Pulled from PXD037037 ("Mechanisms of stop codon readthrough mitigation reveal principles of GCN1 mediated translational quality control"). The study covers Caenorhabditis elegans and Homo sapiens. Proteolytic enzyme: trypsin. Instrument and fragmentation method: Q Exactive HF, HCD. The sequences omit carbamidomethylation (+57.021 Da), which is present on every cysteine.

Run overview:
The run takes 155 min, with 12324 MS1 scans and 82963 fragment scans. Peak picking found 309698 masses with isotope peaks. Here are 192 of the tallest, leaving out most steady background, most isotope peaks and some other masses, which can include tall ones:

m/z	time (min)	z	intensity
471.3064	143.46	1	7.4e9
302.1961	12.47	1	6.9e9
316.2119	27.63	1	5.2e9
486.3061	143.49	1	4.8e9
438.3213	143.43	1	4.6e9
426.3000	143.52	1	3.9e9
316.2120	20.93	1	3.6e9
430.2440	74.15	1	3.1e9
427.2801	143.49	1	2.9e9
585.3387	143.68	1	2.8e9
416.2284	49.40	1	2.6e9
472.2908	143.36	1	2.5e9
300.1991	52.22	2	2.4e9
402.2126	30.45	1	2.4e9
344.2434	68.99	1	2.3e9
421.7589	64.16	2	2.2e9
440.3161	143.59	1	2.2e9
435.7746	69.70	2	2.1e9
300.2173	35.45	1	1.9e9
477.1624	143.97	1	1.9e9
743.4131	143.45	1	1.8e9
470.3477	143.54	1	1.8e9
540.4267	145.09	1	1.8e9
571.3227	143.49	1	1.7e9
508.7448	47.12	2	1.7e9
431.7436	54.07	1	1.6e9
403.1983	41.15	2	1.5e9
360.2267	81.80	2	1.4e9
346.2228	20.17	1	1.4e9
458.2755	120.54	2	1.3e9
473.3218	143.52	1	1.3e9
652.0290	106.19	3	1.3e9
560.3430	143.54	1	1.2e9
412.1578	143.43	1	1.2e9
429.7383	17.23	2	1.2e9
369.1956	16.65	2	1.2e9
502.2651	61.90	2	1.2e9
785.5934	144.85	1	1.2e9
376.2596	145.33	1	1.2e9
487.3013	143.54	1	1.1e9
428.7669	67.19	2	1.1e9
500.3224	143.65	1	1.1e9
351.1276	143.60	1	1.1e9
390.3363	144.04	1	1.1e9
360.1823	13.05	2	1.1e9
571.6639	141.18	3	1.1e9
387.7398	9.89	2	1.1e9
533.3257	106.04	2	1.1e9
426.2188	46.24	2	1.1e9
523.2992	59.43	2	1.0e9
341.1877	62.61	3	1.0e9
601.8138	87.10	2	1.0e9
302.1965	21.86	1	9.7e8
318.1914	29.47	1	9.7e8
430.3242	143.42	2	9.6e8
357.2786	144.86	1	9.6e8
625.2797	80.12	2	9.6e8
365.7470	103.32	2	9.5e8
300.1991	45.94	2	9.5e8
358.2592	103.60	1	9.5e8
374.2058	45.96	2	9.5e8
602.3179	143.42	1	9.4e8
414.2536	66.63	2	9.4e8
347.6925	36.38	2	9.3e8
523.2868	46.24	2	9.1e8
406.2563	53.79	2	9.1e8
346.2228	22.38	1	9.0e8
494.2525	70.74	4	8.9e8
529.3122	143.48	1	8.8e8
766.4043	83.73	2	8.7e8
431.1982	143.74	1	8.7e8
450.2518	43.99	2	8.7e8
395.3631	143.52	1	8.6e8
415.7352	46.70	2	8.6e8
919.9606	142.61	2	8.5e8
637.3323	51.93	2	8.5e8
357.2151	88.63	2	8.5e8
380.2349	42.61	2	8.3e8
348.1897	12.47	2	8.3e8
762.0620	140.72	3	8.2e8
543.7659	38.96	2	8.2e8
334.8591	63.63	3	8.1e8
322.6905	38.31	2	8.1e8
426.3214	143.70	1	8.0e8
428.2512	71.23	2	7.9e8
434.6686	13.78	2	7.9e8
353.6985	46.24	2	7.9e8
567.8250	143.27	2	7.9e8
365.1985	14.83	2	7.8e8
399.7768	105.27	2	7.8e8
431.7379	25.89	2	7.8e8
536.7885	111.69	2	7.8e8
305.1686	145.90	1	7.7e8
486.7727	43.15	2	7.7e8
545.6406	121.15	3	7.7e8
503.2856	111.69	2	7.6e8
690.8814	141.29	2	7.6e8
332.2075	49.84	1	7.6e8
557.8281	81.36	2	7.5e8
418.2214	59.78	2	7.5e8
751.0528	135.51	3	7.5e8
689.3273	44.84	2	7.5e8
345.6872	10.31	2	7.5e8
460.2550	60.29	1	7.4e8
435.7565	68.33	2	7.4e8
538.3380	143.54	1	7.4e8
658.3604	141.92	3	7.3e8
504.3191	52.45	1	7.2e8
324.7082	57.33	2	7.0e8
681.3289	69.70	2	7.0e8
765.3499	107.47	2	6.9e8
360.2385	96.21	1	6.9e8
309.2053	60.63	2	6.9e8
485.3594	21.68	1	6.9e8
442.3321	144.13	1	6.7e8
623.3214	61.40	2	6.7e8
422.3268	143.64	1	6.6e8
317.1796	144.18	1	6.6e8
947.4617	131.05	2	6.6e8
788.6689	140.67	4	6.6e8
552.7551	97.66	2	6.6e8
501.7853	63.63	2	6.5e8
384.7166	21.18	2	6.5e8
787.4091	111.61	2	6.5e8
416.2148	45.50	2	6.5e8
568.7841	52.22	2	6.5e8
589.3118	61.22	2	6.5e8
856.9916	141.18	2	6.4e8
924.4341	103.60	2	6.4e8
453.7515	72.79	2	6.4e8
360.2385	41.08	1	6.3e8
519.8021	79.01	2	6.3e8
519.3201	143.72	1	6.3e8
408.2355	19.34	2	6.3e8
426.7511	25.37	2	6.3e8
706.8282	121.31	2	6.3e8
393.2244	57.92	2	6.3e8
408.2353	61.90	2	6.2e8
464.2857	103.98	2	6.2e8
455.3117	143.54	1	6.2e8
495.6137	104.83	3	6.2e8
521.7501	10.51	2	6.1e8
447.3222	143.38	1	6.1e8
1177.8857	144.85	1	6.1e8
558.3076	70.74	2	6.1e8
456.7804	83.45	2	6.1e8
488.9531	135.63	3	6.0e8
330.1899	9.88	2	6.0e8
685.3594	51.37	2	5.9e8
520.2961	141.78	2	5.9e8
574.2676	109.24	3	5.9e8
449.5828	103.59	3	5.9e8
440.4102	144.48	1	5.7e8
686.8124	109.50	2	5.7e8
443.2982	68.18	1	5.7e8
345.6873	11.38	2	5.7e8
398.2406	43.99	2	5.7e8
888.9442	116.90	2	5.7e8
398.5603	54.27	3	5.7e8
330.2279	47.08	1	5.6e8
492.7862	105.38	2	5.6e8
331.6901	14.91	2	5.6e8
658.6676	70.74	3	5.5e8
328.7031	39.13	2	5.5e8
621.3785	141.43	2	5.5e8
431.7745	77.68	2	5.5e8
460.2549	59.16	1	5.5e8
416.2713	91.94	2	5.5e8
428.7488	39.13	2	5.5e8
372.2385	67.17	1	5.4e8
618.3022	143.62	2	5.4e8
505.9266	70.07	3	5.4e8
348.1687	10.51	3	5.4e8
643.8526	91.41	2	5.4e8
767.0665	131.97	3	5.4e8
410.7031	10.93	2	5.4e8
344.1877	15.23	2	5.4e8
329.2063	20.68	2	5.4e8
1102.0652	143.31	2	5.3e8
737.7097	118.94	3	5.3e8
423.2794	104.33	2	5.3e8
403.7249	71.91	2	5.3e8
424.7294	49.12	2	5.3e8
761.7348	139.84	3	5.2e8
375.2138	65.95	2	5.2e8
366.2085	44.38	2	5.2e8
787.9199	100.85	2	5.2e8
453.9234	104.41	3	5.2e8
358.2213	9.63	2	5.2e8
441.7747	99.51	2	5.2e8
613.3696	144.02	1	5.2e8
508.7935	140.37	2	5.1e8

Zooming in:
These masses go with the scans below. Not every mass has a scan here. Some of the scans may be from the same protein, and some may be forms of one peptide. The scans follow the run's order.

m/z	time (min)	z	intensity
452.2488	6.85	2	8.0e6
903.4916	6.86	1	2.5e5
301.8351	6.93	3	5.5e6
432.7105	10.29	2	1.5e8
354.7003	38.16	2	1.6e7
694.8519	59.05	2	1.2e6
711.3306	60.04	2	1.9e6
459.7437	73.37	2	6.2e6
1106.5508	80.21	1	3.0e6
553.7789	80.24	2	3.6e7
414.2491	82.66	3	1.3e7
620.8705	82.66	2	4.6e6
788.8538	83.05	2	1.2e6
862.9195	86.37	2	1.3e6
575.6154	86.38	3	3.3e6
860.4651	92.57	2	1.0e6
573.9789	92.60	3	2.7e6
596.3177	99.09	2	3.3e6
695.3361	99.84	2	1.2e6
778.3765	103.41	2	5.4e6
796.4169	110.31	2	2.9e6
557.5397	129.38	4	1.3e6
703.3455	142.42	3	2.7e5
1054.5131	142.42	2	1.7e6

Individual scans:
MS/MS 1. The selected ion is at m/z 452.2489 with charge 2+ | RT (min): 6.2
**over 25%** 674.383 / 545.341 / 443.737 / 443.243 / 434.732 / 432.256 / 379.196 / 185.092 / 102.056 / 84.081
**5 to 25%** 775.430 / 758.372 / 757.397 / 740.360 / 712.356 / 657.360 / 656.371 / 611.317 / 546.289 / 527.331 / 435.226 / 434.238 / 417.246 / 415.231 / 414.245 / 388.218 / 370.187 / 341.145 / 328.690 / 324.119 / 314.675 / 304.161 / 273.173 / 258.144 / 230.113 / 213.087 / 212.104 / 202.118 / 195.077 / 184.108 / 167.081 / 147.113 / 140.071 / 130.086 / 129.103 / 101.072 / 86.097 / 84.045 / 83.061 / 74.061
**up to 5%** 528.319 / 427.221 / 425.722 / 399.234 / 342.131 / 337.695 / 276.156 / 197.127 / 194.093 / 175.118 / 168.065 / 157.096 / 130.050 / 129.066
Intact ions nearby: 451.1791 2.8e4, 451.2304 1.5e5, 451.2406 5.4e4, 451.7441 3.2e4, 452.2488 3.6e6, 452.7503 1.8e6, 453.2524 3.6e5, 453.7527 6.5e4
Fragment assignments: [(147.113, "y1"), (276.156, "y2"), (432.256, "y3"), (545.341, "y4"), (273.173, "y4^2"), (674.383, "y5"), (337.695, "y5^2"), (775.430, "y6"), (388.218, "y6^2"), (230.113, "b2"), (314.675, "b5^2"), (379.196, "b6^2"), (129.103, "y1-H2O"), (130.086, "y1-NH3"), (258.144, "y2-H2O"), (414.245, "y3-H2O"), (415.231, "y3-NH3"), (527.331, "y4-H2O"), (528.319, "y4-NH3"), (656.371, "y5-H2O"), (657.360, "y5-NH3"), (328.690, "y5-H2O^2"), (212.104, "b2-H2O"), (213.087, "b2-NH3"), (341.145, "b3-H2O"), (342.131, "b3-NH3"), (611.317, "b5-NH3"), (740.360, "b6-NH3"), (370.187, "b6-H2O^2"), (101.072, "a1"), (202.118, "a2"), (443.243, "prec-H2O^2"), (443.737, "prec-NH3^2"), (399.234, "internal EIR"), (74.061, "T immonium"), (84.045, "E-H2O immonium"), (84.081, "K-NH3 immonium"), (86.097, "L/I immonium"), (102.056, "E immonium")]
What it could be:
- QTEIREK: 99%
From: Large ribosomal subunit protein uL5A (rpl-11.1, Q94300) (or a close relative)

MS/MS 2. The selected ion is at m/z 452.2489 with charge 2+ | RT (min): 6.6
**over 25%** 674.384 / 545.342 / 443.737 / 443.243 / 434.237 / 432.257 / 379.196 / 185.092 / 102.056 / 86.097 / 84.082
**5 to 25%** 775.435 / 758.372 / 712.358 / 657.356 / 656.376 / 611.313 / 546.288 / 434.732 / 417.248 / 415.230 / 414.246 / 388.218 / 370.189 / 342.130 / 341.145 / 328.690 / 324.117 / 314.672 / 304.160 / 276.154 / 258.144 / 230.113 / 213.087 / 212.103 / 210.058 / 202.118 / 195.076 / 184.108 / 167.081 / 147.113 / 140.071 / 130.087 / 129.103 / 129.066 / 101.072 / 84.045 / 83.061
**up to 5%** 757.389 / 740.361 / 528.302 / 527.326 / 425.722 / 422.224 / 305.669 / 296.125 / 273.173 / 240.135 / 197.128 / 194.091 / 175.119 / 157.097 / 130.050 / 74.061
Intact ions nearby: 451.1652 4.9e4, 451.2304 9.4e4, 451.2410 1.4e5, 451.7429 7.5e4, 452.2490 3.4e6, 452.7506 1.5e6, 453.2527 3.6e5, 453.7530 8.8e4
Same precursor as scan 1 and at about the same time. The peaks in common include that scan's y1, y2, y3, y4, y4^2, y5, y6 and y6^2.
Fragment assignments: [(147.113, "y1"), (276.154, "y2"), (432.257, "y3"), (545.342, "y4"), (273.173, "y4^2"), (674.384, "y5"), (775.435, "y6"), (388.218, "y6^2"), (230.113, "b2"), (314.672, "b5^2"), (757.389, "b6"), (379.196, "b6^2"), (129.103, "y1-H2O"), (130.087, "y1-NH3"), (258.144, "y2-H2O"), (414.246, "y3-H2O"), (415.230, "y3-NH3"), (527.326, "y4-H2O"), (656.376, "y5-H2O"), (657.356, "y5-NH3"), (328.690, "y5-H2O^2"), (212.103, "b2-H2O"), (213.087, "b2-NH3"), (341.145, "b3-H2O"), (342.130, "b3-NH3"), (611.313, "b5-NH3"), (305.669, "b5-H2O^2"), (740.361, "b6-NH3"), (370.189, "b6-H2O^2"), (101.072, "a1"), (202.118, "a2"), (443.243, "prec-H2O^2"), (443.737, "prec-NH3^2"), (74.061, "T immonium"), (84.045, "E-H2O immonium"), (84.082, "K-NH3 immonium"), (86.097, "L/I immonium"), (102.056, "E immonium")]
What it could be:
- QTEIREK: 99%
From: Large ribosomal subunit protein uL5A (rpl-11.1, Q94300) (or a close relative)

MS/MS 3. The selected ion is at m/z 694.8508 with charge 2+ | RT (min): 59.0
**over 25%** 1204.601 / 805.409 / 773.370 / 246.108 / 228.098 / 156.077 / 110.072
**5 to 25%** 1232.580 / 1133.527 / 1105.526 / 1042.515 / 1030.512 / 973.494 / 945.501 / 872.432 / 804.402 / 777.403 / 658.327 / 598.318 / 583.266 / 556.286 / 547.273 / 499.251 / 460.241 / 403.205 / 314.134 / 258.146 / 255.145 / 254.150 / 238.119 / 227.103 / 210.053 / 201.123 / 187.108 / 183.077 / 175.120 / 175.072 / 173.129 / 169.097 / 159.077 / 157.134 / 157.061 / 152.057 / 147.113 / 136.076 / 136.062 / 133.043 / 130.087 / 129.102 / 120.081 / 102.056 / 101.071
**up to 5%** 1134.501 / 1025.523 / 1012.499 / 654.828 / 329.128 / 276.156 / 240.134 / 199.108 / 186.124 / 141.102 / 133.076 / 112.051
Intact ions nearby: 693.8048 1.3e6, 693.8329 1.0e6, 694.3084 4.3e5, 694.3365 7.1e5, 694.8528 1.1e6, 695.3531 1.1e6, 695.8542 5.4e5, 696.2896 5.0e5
Fragment assignments: [(147.113, "y1"), (276.156, "y2"), (460.241, "y4"), (547.273, "y5"), (773.370, "y7"), (872.432, "y8"), (973.494, "y9"), (1030.512, "y10"), (175.072, "b2"), (246.108, "b3"), (129.102, "y1-H2O"), (130.087, "y1-NH3"), (258.146, "y2-H2O"), (1012.499, "y10-H2O"), (157.061, "b2-H2O"), (228.098, "b3-H2O"), (499.251, "b6-H2O"), (598.318, "b7-H2O"), (314.134, "internal PES"), (102.056, "E immonium")]
What it could be:
- SSALGTVPESPSEK: 99%
From: PolyA-specific ribonuclease subunit panl-2 (panl-2, P53015)

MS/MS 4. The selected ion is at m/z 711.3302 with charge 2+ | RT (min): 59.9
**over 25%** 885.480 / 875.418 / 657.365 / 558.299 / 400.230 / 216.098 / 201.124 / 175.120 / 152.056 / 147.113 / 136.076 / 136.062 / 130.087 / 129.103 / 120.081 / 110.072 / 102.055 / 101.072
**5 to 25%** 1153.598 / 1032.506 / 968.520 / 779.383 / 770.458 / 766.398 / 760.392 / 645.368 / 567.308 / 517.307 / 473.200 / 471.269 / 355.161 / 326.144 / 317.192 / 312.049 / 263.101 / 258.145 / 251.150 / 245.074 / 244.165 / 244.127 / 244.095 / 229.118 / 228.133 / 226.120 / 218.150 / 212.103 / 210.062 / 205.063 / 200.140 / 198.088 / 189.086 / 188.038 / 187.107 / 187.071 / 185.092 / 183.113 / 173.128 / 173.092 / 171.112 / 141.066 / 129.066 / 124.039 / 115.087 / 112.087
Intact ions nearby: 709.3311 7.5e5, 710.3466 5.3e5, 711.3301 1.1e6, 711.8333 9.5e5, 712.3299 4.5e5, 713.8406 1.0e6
Fragment assignments: [(175.120, "y1"), (400.230, "y4"), (471.269, "y5"), (558.299, "y6"), (657.365, "y7"), (770.458, "y8"), (885.480, "y9"), (1032.506, "y10"), (205.063, "b2"), (968.520, "y10-CH4SO"), (1153.598, "y13-CH4SO"), (141.066, "b2-CH4SO"), (198.088, "b3-CH4SO"), (326.144, "b5-CH4SO"), (226.120, "internal APG"), (258.145, "internal VSA"), (112.087, "R-NH3 immonium")]
What it could be:
- GM[Oxidation]GGAM[Oxidation]DLVSAPGAR: 99%
From: Probable succinyl-CoA:3-ketoacid coenzyme A transferase, mitochondrial (C05C10.3, Q09450)

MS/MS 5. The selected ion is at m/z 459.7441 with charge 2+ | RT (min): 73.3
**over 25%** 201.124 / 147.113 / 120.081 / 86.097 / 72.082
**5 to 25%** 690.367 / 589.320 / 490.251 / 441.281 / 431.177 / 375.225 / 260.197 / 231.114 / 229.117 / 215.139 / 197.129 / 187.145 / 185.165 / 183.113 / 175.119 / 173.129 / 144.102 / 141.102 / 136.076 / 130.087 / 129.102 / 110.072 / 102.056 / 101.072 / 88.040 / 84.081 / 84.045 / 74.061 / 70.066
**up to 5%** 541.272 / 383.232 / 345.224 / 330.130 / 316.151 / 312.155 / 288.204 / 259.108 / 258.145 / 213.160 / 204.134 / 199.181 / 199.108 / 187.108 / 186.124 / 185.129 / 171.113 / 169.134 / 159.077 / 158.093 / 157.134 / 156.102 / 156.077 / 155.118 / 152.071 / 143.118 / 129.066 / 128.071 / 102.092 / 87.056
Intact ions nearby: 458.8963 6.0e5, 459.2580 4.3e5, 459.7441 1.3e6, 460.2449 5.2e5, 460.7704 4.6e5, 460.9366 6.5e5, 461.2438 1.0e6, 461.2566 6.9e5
Fragment assignments: [(147.113, "y1"), (260.197, "y2"), (375.225, "y3"), (490.251, "y4"), (589.320, "y5"), (690.367, "y6"), (229.117, "b2"), (129.102, "y1-H2O"), (130.087, "y1-NH3"), (312.155, "b3-H2O"), (88.040, "a1"), (201.124, "a2"), (187.145, "internal LT-CO"), (197.129, "internal LT-H2O"), (215.139, "internal LT"), (316.151, "internal TVD"), (330.130, "internal VDD"), (431.177, "internal TVDD"), (72.082, "V immonium"), (74.061, "T immonium"), (84.081, "K-NH3 immonium"), (86.097, "L/I immonium")]
What it could be:
- DLTVDDIK: 99%
From: Probable succinyl-CoA:3-ketoacid coenzyme A transferase, mitochondrial (C05C10.3, Q09450)

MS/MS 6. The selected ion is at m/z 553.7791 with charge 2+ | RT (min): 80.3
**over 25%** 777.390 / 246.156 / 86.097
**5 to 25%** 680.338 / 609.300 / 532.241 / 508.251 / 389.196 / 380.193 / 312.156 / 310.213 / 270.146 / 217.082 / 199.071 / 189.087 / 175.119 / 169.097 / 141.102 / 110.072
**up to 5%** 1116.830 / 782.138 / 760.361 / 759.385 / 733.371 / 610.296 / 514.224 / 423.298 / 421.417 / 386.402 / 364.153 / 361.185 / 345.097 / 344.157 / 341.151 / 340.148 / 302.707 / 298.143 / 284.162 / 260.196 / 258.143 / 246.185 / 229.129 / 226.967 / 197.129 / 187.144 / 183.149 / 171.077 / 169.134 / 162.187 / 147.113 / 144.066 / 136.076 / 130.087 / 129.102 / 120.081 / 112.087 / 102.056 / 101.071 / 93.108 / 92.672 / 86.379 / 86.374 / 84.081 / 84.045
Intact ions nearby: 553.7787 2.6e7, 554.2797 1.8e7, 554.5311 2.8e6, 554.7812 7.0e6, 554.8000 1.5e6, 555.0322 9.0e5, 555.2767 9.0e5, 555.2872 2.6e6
Fragment assignments: [(175.119, "y1"), (246.156, "y2"), (361.185, "y3"), (508.251, "y4"), (609.300, "y5"), (680.338, "y6"), (777.390, "y7"), (389.196, "y7^2"), (217.082, "b2"), (229.129, "y2-NH3"), (344.157, "y3-NH3"), (759.385, "y7-H2O"), (760.361, "y7-NH3"), (380.193, "y7-H2O^2"), (199.071, "b2-H2O"), (312.156, "b3-H2O"), (189.087, "a2"), (141.102, "internal PA-CO"), (169.097, "internal PA"), (270.146, "internal PAT"), (364.153, "internal TFD"), (532.241, "internal PATFD"), (86.097, "L/I immonium"), (112.087, "R-NH3 immonium"), (120.081, "F immonium")]
What it could be:
- DTIPATFDAR: 99%
From: Cathepsin B-like cysteine proteinase 4 (cpr-4, P43508)

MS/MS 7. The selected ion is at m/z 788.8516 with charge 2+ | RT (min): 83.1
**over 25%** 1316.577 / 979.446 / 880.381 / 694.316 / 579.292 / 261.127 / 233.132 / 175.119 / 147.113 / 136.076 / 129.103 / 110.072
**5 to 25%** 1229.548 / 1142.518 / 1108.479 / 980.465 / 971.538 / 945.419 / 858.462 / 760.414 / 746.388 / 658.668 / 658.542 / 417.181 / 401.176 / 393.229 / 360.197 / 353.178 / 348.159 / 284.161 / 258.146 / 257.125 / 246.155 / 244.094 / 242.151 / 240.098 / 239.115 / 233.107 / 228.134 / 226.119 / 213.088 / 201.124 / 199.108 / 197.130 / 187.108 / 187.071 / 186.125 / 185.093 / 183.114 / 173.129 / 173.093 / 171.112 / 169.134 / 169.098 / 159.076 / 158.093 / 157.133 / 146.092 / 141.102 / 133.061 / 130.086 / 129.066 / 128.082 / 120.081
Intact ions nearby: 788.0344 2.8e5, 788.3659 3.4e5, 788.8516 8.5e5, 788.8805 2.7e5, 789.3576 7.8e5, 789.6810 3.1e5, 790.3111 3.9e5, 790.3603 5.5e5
Fragment assignments: [(175.119, "y1"), (246.155, "y2"), (393.229, "y3"), (579.292, "y5"), (694.316, "y6"), (880.381, "y8"), (979.446, "y9"), (1142.518, "y10"), (1229.548, "y11"), (1316.577, "y12"), (261.127, "b2"), (348.159, "b3"), (158.093, "y1-NH3"), (197.130, "b2-CH4SO"), (284.161, "b3-CH4SO"), (417.181, "b4-H2O"), (233.132, "a2"), (159.076, "internal GE-CO"), (173.129, "internal IS-CO"), (183.114, "internal IS-H2O"), (187.071, "internal GE"), (201.124, "internal IS"), (120.081, "F immonium"), (136.076, "Y immonium")]
What it could be:
- M[Oxidation]ISSYVGEN[Deamidated]GEFAR: 99%
From: Probable succinyl-CoA:3-ketoacid coenzyme A transferase, mitochondrial (C05C10.3, Q09450)

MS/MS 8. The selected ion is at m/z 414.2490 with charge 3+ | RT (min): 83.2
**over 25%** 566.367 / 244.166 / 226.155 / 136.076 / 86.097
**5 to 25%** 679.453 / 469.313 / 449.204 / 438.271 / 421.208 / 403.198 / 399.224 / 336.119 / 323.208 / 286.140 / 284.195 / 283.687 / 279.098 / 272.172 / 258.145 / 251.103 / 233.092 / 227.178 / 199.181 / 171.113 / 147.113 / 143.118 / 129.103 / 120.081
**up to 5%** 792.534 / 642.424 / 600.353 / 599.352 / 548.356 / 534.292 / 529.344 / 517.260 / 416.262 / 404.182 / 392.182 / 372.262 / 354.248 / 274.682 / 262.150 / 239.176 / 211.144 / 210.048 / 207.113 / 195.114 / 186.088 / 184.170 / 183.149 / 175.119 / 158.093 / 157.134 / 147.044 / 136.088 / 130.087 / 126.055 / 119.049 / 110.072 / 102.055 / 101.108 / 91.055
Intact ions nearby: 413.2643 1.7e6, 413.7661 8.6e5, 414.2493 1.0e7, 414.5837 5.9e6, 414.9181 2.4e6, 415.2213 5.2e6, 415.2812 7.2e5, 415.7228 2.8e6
Fragment assignments: [(147.113, "y1"), (244.166, "y2"), (372.262, "y3"), (469.313, "y4"), (566.367, "y5"), (283.687, "y5^2"), (679.453, "y6"), (792.534, "y7"), (279.098, "b2"), (336.119, "b3"), (449.204, "b4"), (129.103, "y1-H2O"), (130.087, "y1-NH3"), (226.155, "y2-H2O"), (354.248, "y3-H2O"), (251.103, "a2"), (421.208, "a4"), (143.118, "internal GI-CO"), (171.113, "internal GI"), (183.149, "internal LP-CO"), (195.114, "internal PP"), (211.144, "internal LP"), (284.195, "internal GII"), (286.140, "internal DGI"), (323.208, "internal PPK"), (399.224, "internal DGII"), (86.097, "L/I immonium"), (101.108, "K immonium"), (136.076, "Y immonium")]
What it could be:
- YDGIILPPKPK: 99%
From: Large ribosomal subunit protein uL5A (rpl-11.1, Q94300) (or a close relative)

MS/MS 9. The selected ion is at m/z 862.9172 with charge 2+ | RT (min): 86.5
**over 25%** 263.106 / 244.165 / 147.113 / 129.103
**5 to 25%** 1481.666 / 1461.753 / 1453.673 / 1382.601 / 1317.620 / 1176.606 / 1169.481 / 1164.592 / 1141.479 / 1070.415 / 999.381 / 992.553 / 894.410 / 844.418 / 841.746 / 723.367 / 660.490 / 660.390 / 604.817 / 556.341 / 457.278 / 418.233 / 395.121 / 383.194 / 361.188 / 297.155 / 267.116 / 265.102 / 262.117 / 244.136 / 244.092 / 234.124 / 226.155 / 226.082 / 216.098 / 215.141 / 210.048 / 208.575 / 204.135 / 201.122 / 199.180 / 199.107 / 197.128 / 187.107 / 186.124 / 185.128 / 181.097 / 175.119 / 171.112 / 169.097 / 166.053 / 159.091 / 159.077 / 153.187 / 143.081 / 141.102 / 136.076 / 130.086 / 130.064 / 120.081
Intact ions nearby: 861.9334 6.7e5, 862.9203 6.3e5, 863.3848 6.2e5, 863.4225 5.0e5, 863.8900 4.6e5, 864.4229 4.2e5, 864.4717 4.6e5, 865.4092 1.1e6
Fragment assignments: [(147.113, "y1"), (244.165, "y2"), (457.278, "y5"), (556.341, "y6"), (992.553, "y10"), (159.077, "b2"), (999.381, "b9"), (1070.415, "b10"), (1169.481, "b11"), (1382.601, "b14"), (1481.666, "b15"), (129.103, "y1-H2O"), (130.086, "y1-NH3"), (226.155, "y2-H2O"), (1453.673, "a15")]
What it could be:
- GTN[Deamidated]ECGIEHAVVGGVPK: 95%
From: Cathepsin B-like cysteine proteinase 4 (cpr-4, P43508)

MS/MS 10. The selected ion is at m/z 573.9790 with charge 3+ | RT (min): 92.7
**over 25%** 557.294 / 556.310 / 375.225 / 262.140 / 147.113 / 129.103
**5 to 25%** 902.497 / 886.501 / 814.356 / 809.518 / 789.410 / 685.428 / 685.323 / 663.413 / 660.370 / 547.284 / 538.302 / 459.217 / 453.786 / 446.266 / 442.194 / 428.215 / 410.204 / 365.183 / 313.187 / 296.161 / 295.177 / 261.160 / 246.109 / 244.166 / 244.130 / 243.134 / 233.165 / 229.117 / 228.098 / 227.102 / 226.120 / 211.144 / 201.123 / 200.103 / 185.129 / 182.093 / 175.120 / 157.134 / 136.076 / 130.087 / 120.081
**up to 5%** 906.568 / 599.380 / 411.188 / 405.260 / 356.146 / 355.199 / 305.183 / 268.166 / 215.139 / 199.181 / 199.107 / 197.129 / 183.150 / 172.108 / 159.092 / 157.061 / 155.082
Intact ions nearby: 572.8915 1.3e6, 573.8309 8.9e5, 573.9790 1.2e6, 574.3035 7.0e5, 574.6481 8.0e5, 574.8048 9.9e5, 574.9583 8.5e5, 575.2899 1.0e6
Fragment assignments: [(147.113, "y1"), (244.166, "y2"), (599.380, "y5"), (809.518, "y7"), (405.260, "y7^2"), (906.568, "y8"), (453.786, "y8^2"), (459.217, "b4"), (685.323, "b6"), (814.356, "b7"), (129.103, "y1-H2O"), (130.087, "y1-NH3"), (355.199, "y3-H2O"), (199.107, "b2-NH3"), (442.194, "b4-NH3")]
What it could be:
- KSENPEEPPLILEPK: 99%
From: Ribosomal RNA-processing protein 8 (rrp-8, O44410)

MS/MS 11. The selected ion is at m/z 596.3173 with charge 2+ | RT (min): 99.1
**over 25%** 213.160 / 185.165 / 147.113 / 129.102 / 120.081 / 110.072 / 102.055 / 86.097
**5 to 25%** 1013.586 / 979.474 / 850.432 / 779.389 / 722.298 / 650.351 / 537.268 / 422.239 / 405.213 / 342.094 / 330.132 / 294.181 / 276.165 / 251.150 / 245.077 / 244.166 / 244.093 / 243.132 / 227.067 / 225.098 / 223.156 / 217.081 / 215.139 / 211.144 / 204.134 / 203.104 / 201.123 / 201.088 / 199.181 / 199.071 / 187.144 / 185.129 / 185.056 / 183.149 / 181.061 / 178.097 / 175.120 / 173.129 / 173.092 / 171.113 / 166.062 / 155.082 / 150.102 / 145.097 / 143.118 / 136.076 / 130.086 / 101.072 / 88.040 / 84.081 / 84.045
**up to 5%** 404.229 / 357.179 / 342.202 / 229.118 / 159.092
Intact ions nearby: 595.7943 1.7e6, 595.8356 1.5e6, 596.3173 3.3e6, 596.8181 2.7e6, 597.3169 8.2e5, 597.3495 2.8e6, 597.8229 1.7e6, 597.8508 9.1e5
Fragment assignments: [(147.113, "y1"), (294.181, "y2"), (422.239, "y3"), (537.268, "y4"), (650.351, "y5"), (779.389, "y6"), (850.432, "y7"), (979.474, "y8"), (213.160, "b2"), (342.202, "b3"), (129.102, "y1-H2O"), (130.086, "y1-NH3"), (404.229, "y3-H2O"), (405.213, "y3-NH3"), (185.165, "a2"), (173.092, "internal EA-CO"), (201.088, "internal EA"), (201.123, "internal ID-CO"), (215.139, "internal LE-CO"), (229.118, "internal ID"), (243.132, "internal LE"), (244.093, "internal DQ"), (330.132, "internal EAE"), (357.179, "internal IDQ"), (84.045, "E-H2O immonium"), (84.081, "K-NH3 immonium"), (86.097, "L/I immonium"), (88.040, "D immonium"), (101.072, "Q immonium"), (102.055, "E immonium"), (120.081, "F immonium")]
What it could be:
- VLEAEIDQFK: 99%
From: Putative protein tag-278 (tag-278, Q11102)

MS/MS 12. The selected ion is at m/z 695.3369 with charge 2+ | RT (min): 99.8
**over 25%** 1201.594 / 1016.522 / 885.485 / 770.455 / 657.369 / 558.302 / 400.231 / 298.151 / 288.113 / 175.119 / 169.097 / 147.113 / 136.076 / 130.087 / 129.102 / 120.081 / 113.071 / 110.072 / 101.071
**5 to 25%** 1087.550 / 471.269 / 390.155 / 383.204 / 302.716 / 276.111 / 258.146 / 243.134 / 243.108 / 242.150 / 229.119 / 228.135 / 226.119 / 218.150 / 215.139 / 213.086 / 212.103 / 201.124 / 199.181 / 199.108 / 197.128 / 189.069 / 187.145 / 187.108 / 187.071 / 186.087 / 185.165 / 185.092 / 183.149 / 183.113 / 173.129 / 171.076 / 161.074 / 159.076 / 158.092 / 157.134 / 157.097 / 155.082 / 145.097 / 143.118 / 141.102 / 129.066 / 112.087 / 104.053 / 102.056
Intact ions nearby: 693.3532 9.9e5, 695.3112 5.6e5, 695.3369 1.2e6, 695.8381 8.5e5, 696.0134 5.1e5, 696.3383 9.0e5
Compared with scan 4, this peptide measures about 31.99 Da lighter. Recurring here: scan 4's y1, y4, y5, y6, y7, y8 and y9.
Fragment assignments: [(175.119, "y1"), (400.231, "y4"), (471.269, "y5"), (558.302, "y6"), (657.369, "y7"), (770.455, "y8"), (885.485, "y9"), (1016.522, "y10"), (1087.550, "y11"), (1201.594, "y13"), (189.069, "b2"), (158.092, "y1-NH3"), (383.204, "y4-NH3"), (161.074, "a2"), (186.087, "internal GGA"), (226.119, "internal APG"), (258.146, "internal VSA"), (104.053, "M immonium"), (112.087, "R-NH3 immonium")]
What it could be:
- GMGGAMDLVSAPGAR: 99%
From: Probable succinyl-CoA:3-ketoacid coenzyme A transferase, mitochondrial (C05C10.3, Q09450)

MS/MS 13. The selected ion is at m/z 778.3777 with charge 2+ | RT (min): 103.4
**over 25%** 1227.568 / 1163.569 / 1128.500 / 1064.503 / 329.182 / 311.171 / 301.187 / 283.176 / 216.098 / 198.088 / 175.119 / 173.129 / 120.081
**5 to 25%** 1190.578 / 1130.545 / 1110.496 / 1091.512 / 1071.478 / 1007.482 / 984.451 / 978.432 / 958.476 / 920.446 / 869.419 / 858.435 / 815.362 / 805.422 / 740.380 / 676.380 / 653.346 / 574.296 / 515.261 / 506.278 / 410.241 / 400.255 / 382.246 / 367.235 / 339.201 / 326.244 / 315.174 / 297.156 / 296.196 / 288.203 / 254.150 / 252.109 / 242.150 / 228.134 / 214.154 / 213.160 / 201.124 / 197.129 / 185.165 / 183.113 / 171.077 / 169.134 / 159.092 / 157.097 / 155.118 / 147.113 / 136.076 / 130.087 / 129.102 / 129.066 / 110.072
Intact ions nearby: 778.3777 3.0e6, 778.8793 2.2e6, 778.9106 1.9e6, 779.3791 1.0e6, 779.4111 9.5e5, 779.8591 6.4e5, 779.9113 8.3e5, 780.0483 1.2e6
Fragment assignments: [(175.119, "y1"), (288.203, "y2"), (506.278, "y4"), (653.346, "y5"), (740.380, "y6"), (869.419, "y7"), (984.451, "y8"), (1071.478, "y9"), (1128.500, "y10"), (1227.568, "y11"), (129.066, "b2"), (216.098, "b3"), (329.182, "b4"), (676.380, "y6-CH4SO"), (805.422, "y7-CH4SO"), (920.446, "y8-CH4SO"), (1007.482, "y9-CH4SO"), (1064.503, "y10-CH4SO"), (1110.496, "y10-H2O"), (1163.569, "y11-CH4SO"), (198.088, "b3-H2O"), (311.171, "b4-H2O"), (410.241, "b5-H2O"), (301.187, "a4"), (120.081, "F immonium")]
What it could be:
- GASIVGSDESFAM[Oxidation]IR: 99%
From: Probable succinyl-CoA:3-ketoacid coenzyme A transferase, mitochondrial (C05C10.3, Q09450)

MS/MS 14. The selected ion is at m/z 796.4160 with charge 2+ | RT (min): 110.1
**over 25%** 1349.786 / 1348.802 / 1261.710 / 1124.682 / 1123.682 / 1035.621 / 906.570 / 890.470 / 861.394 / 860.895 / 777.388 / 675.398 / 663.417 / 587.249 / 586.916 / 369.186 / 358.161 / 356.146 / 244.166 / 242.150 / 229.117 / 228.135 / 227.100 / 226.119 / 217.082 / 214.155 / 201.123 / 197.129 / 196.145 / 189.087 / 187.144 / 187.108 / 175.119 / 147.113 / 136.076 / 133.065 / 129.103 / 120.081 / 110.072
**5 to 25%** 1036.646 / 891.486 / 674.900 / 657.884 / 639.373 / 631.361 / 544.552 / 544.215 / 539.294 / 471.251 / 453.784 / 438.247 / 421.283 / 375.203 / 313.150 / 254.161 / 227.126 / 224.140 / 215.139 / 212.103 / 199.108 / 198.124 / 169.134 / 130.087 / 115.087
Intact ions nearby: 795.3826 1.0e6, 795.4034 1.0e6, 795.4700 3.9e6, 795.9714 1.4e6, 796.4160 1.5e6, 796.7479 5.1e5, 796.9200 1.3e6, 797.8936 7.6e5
Relative to scan 10, the neutral mass is about 128.10 Da lighter. The peaks in common include that scan's y1, y2, y8 and y8^2.
Fragment assignments: [(147.113, "y1"), (244.166, "y2"), (906.570, "y8"), (453.784, "y8^2"), (1035.621, "y9"), (1261.710, "y11"), (631.361, "y11^2"), (217.082, "b2"), (129.103, "y1-H2O"), (130.087, "y1-NH3"), (189.087, "a2")]
What it could be:
- SENPEEPPLILEPK: 90%
From: Ribosomal RNA-processing protein 8 (rrp-8, O44410)

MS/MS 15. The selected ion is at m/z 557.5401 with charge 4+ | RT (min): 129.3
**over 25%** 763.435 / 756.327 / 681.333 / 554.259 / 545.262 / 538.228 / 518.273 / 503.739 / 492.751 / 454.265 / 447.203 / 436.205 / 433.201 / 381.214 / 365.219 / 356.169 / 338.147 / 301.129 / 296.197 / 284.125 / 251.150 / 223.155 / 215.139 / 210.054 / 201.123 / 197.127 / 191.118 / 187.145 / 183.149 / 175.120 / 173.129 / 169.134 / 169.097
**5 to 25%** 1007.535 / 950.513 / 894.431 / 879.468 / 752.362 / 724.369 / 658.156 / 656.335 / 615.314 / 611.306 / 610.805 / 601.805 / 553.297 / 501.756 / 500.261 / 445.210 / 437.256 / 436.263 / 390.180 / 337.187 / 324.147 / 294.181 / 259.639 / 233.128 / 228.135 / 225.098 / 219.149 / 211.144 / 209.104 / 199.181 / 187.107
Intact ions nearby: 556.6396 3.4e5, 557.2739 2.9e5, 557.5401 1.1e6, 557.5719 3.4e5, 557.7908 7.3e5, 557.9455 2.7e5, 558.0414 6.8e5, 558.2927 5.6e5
Fragment assignments: [(294.181, "y2"), (381.214, "y3"), (518.273, "y4"), (259.639, "y4^2"), (681.333, "y5"), (894.431, "y7"), (1007.535, "y8"), (356.169, "b3"), (756.327, "b7"), (447.203, "b8^2"), (503.739, "b9^2"), (554.259, "b10^2"), (610.805, "b11^2"), (724.369, "b13^2"), (500.261, "y4-H2O"), (545.262, "b10-H2O^2"), (601.805, "b11-H2O^2"), (191.118, "a2"), (611.306, "b11^2 iso1")]
What it could be:
- FAHIDGDHLTLLNVYHSFK: 99%
From: Pre-mRNA-splicing factor ATP-dependent RNA helicase ddx-15 (ddx-15, Q20875)

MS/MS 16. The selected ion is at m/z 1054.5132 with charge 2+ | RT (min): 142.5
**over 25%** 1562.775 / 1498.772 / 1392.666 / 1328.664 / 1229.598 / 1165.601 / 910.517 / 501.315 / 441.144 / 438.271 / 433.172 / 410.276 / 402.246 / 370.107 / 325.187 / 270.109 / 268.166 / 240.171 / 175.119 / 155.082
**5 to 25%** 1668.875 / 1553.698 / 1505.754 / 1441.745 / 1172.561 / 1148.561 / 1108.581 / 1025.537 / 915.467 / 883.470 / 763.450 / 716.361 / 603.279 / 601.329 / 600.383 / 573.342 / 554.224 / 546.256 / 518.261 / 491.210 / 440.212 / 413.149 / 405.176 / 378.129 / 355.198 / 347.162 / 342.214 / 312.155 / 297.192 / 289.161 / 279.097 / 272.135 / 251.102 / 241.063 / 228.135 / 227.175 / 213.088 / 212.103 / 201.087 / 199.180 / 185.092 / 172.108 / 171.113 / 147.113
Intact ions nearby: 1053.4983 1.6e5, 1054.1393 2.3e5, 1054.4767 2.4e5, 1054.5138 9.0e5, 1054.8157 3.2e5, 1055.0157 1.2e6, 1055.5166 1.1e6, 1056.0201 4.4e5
Fragment assignments: [(175.119, "y1"), (289.161, "y2"), (402.246, "y3"), (501.315, "y4"), (600.383, "y5"), (763.450, "y6"), (910.517, "y7"), (1025.537, "y8"), (1172.561, "y9"), (1229.598, "y10"), (1392.666, "y11"), (1505.754, "y12"), (1562.775, "y13"), (915.467, "y16^2"), (279.097, "b2"), (433.172, "b4"), (546.256, "b5"), (603.279, "b6"), (716.361, "b7"), (272.135, "y2-NH3"), (1108.581, "y9-CH4SO"), (1165.601, "y10-CH4SO"), (1328.664, "y11-CH4SO"), (1441.745, "y12-CH4SO"), (1498.772, "y13-CH4SO"), (1668.875, "y15-CH4SO"), (883.470, "y16-CH4SO^2"), (251.102, "a2"), (405.176, "a4"), (518.261, "a5"), (228.135, "internal GIG"), (268.166, "internal PGI"), (270.109, "internal DPG"), (325.187, "internal PGIG"), (438.271, "internal PGIGI")]
What it could be:
- YDPGIGIYGM[Oxidation]DFYVVLNR: 99%
From: Large ribosomal subunit protein uL5A (rpl-11.1, Q94300)

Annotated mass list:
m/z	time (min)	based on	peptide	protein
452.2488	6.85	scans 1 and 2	QTEIREK	rpl-11.1 (or a close relative)
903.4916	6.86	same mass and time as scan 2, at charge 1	QTEIREK	rpl-11.1 (or a close relative)
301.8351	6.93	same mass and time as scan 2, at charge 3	QTEIREK	rpl-11.1 (or a close relative)
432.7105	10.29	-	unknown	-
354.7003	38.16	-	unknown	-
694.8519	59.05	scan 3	SSALGTVPESPSEK	panl-2
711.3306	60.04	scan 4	GM[Oxidation]GGAM[Oxidation]DLVSAPGAR	C05C10.3
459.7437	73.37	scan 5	DLTVDDIK	C05C10.3
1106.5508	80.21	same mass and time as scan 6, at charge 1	DTIPATFDAR	cpr-4
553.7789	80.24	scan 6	DTIPATFDAR	cpr-4
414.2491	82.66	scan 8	YDGIILPPKPK	rpl-11.1 (or a close relative)
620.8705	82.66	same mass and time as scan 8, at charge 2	YDGIILPPKPK	rpl-11.1 (or a close relative)
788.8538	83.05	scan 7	M[Oxidation]ISSYVGEN[Deamidated]GEFAR	C05C10.3
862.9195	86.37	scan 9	GTN[Deamidated]ECGIEHAVVGGVPK	cpr-4
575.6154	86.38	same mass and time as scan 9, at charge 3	GTN[Deamidated]ECGIEHAVVGGVPK	cpr-4
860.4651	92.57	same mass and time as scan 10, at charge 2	KSENPEEPPLILEPK	rrp-8
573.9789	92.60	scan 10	KSENPEEPPLILEPK	rrp-8
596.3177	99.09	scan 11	VLEAEIDQFK	tag-278
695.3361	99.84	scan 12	GMGGAMDLVSAPGAR	C05C10.3
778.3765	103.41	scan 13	GASIVGSDESFAM[Oxidation]IR	C05C10.3
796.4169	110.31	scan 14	SENPEEPPLILEPK	rrp-8
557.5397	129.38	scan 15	FAHIDGDHLTLLNVYHSFK	ddx-15
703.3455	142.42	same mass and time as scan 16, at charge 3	YDPGIGIYGM[Oxidation]DFYVVLNR	rpl-11.1
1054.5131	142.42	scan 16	YDPGIGIYGM[Oxidation]DFYVVLNR	rpl-11.1

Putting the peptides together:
- Scans 1, 2, 8 and 16: 3 peptides of Large ribosomal subunit protein uL5A (rpl-11.1, Q94300). These scans cover residues 7-13, 126-143 and 177-187 of its 196 residues. 2 of the peptides could also come from a close relative.
- Scans 4, 5, 7, 12 and 13: 4 peptides of Probable succinyl-CoA:3-ketoacid coenzyme A transferase, mitochondrial (C05C10.3, Q09450). These scans cover residues 108-121, 374-388, 420-434 and 490-497 of its 521 residues.
- Scans 6 and 9: 2 peptides of Cathepsin B-like cysteine proteinase 4 (cpr-4, P43508). These scans cover residues 79-88 and 318-334 of its 335 residues.
- Scans 10 and 14: 2 peptides of Ribosomal RNA-processing protein 8 (rrp-8, O44410). These scans cover residues 67-81 of its 343 residues.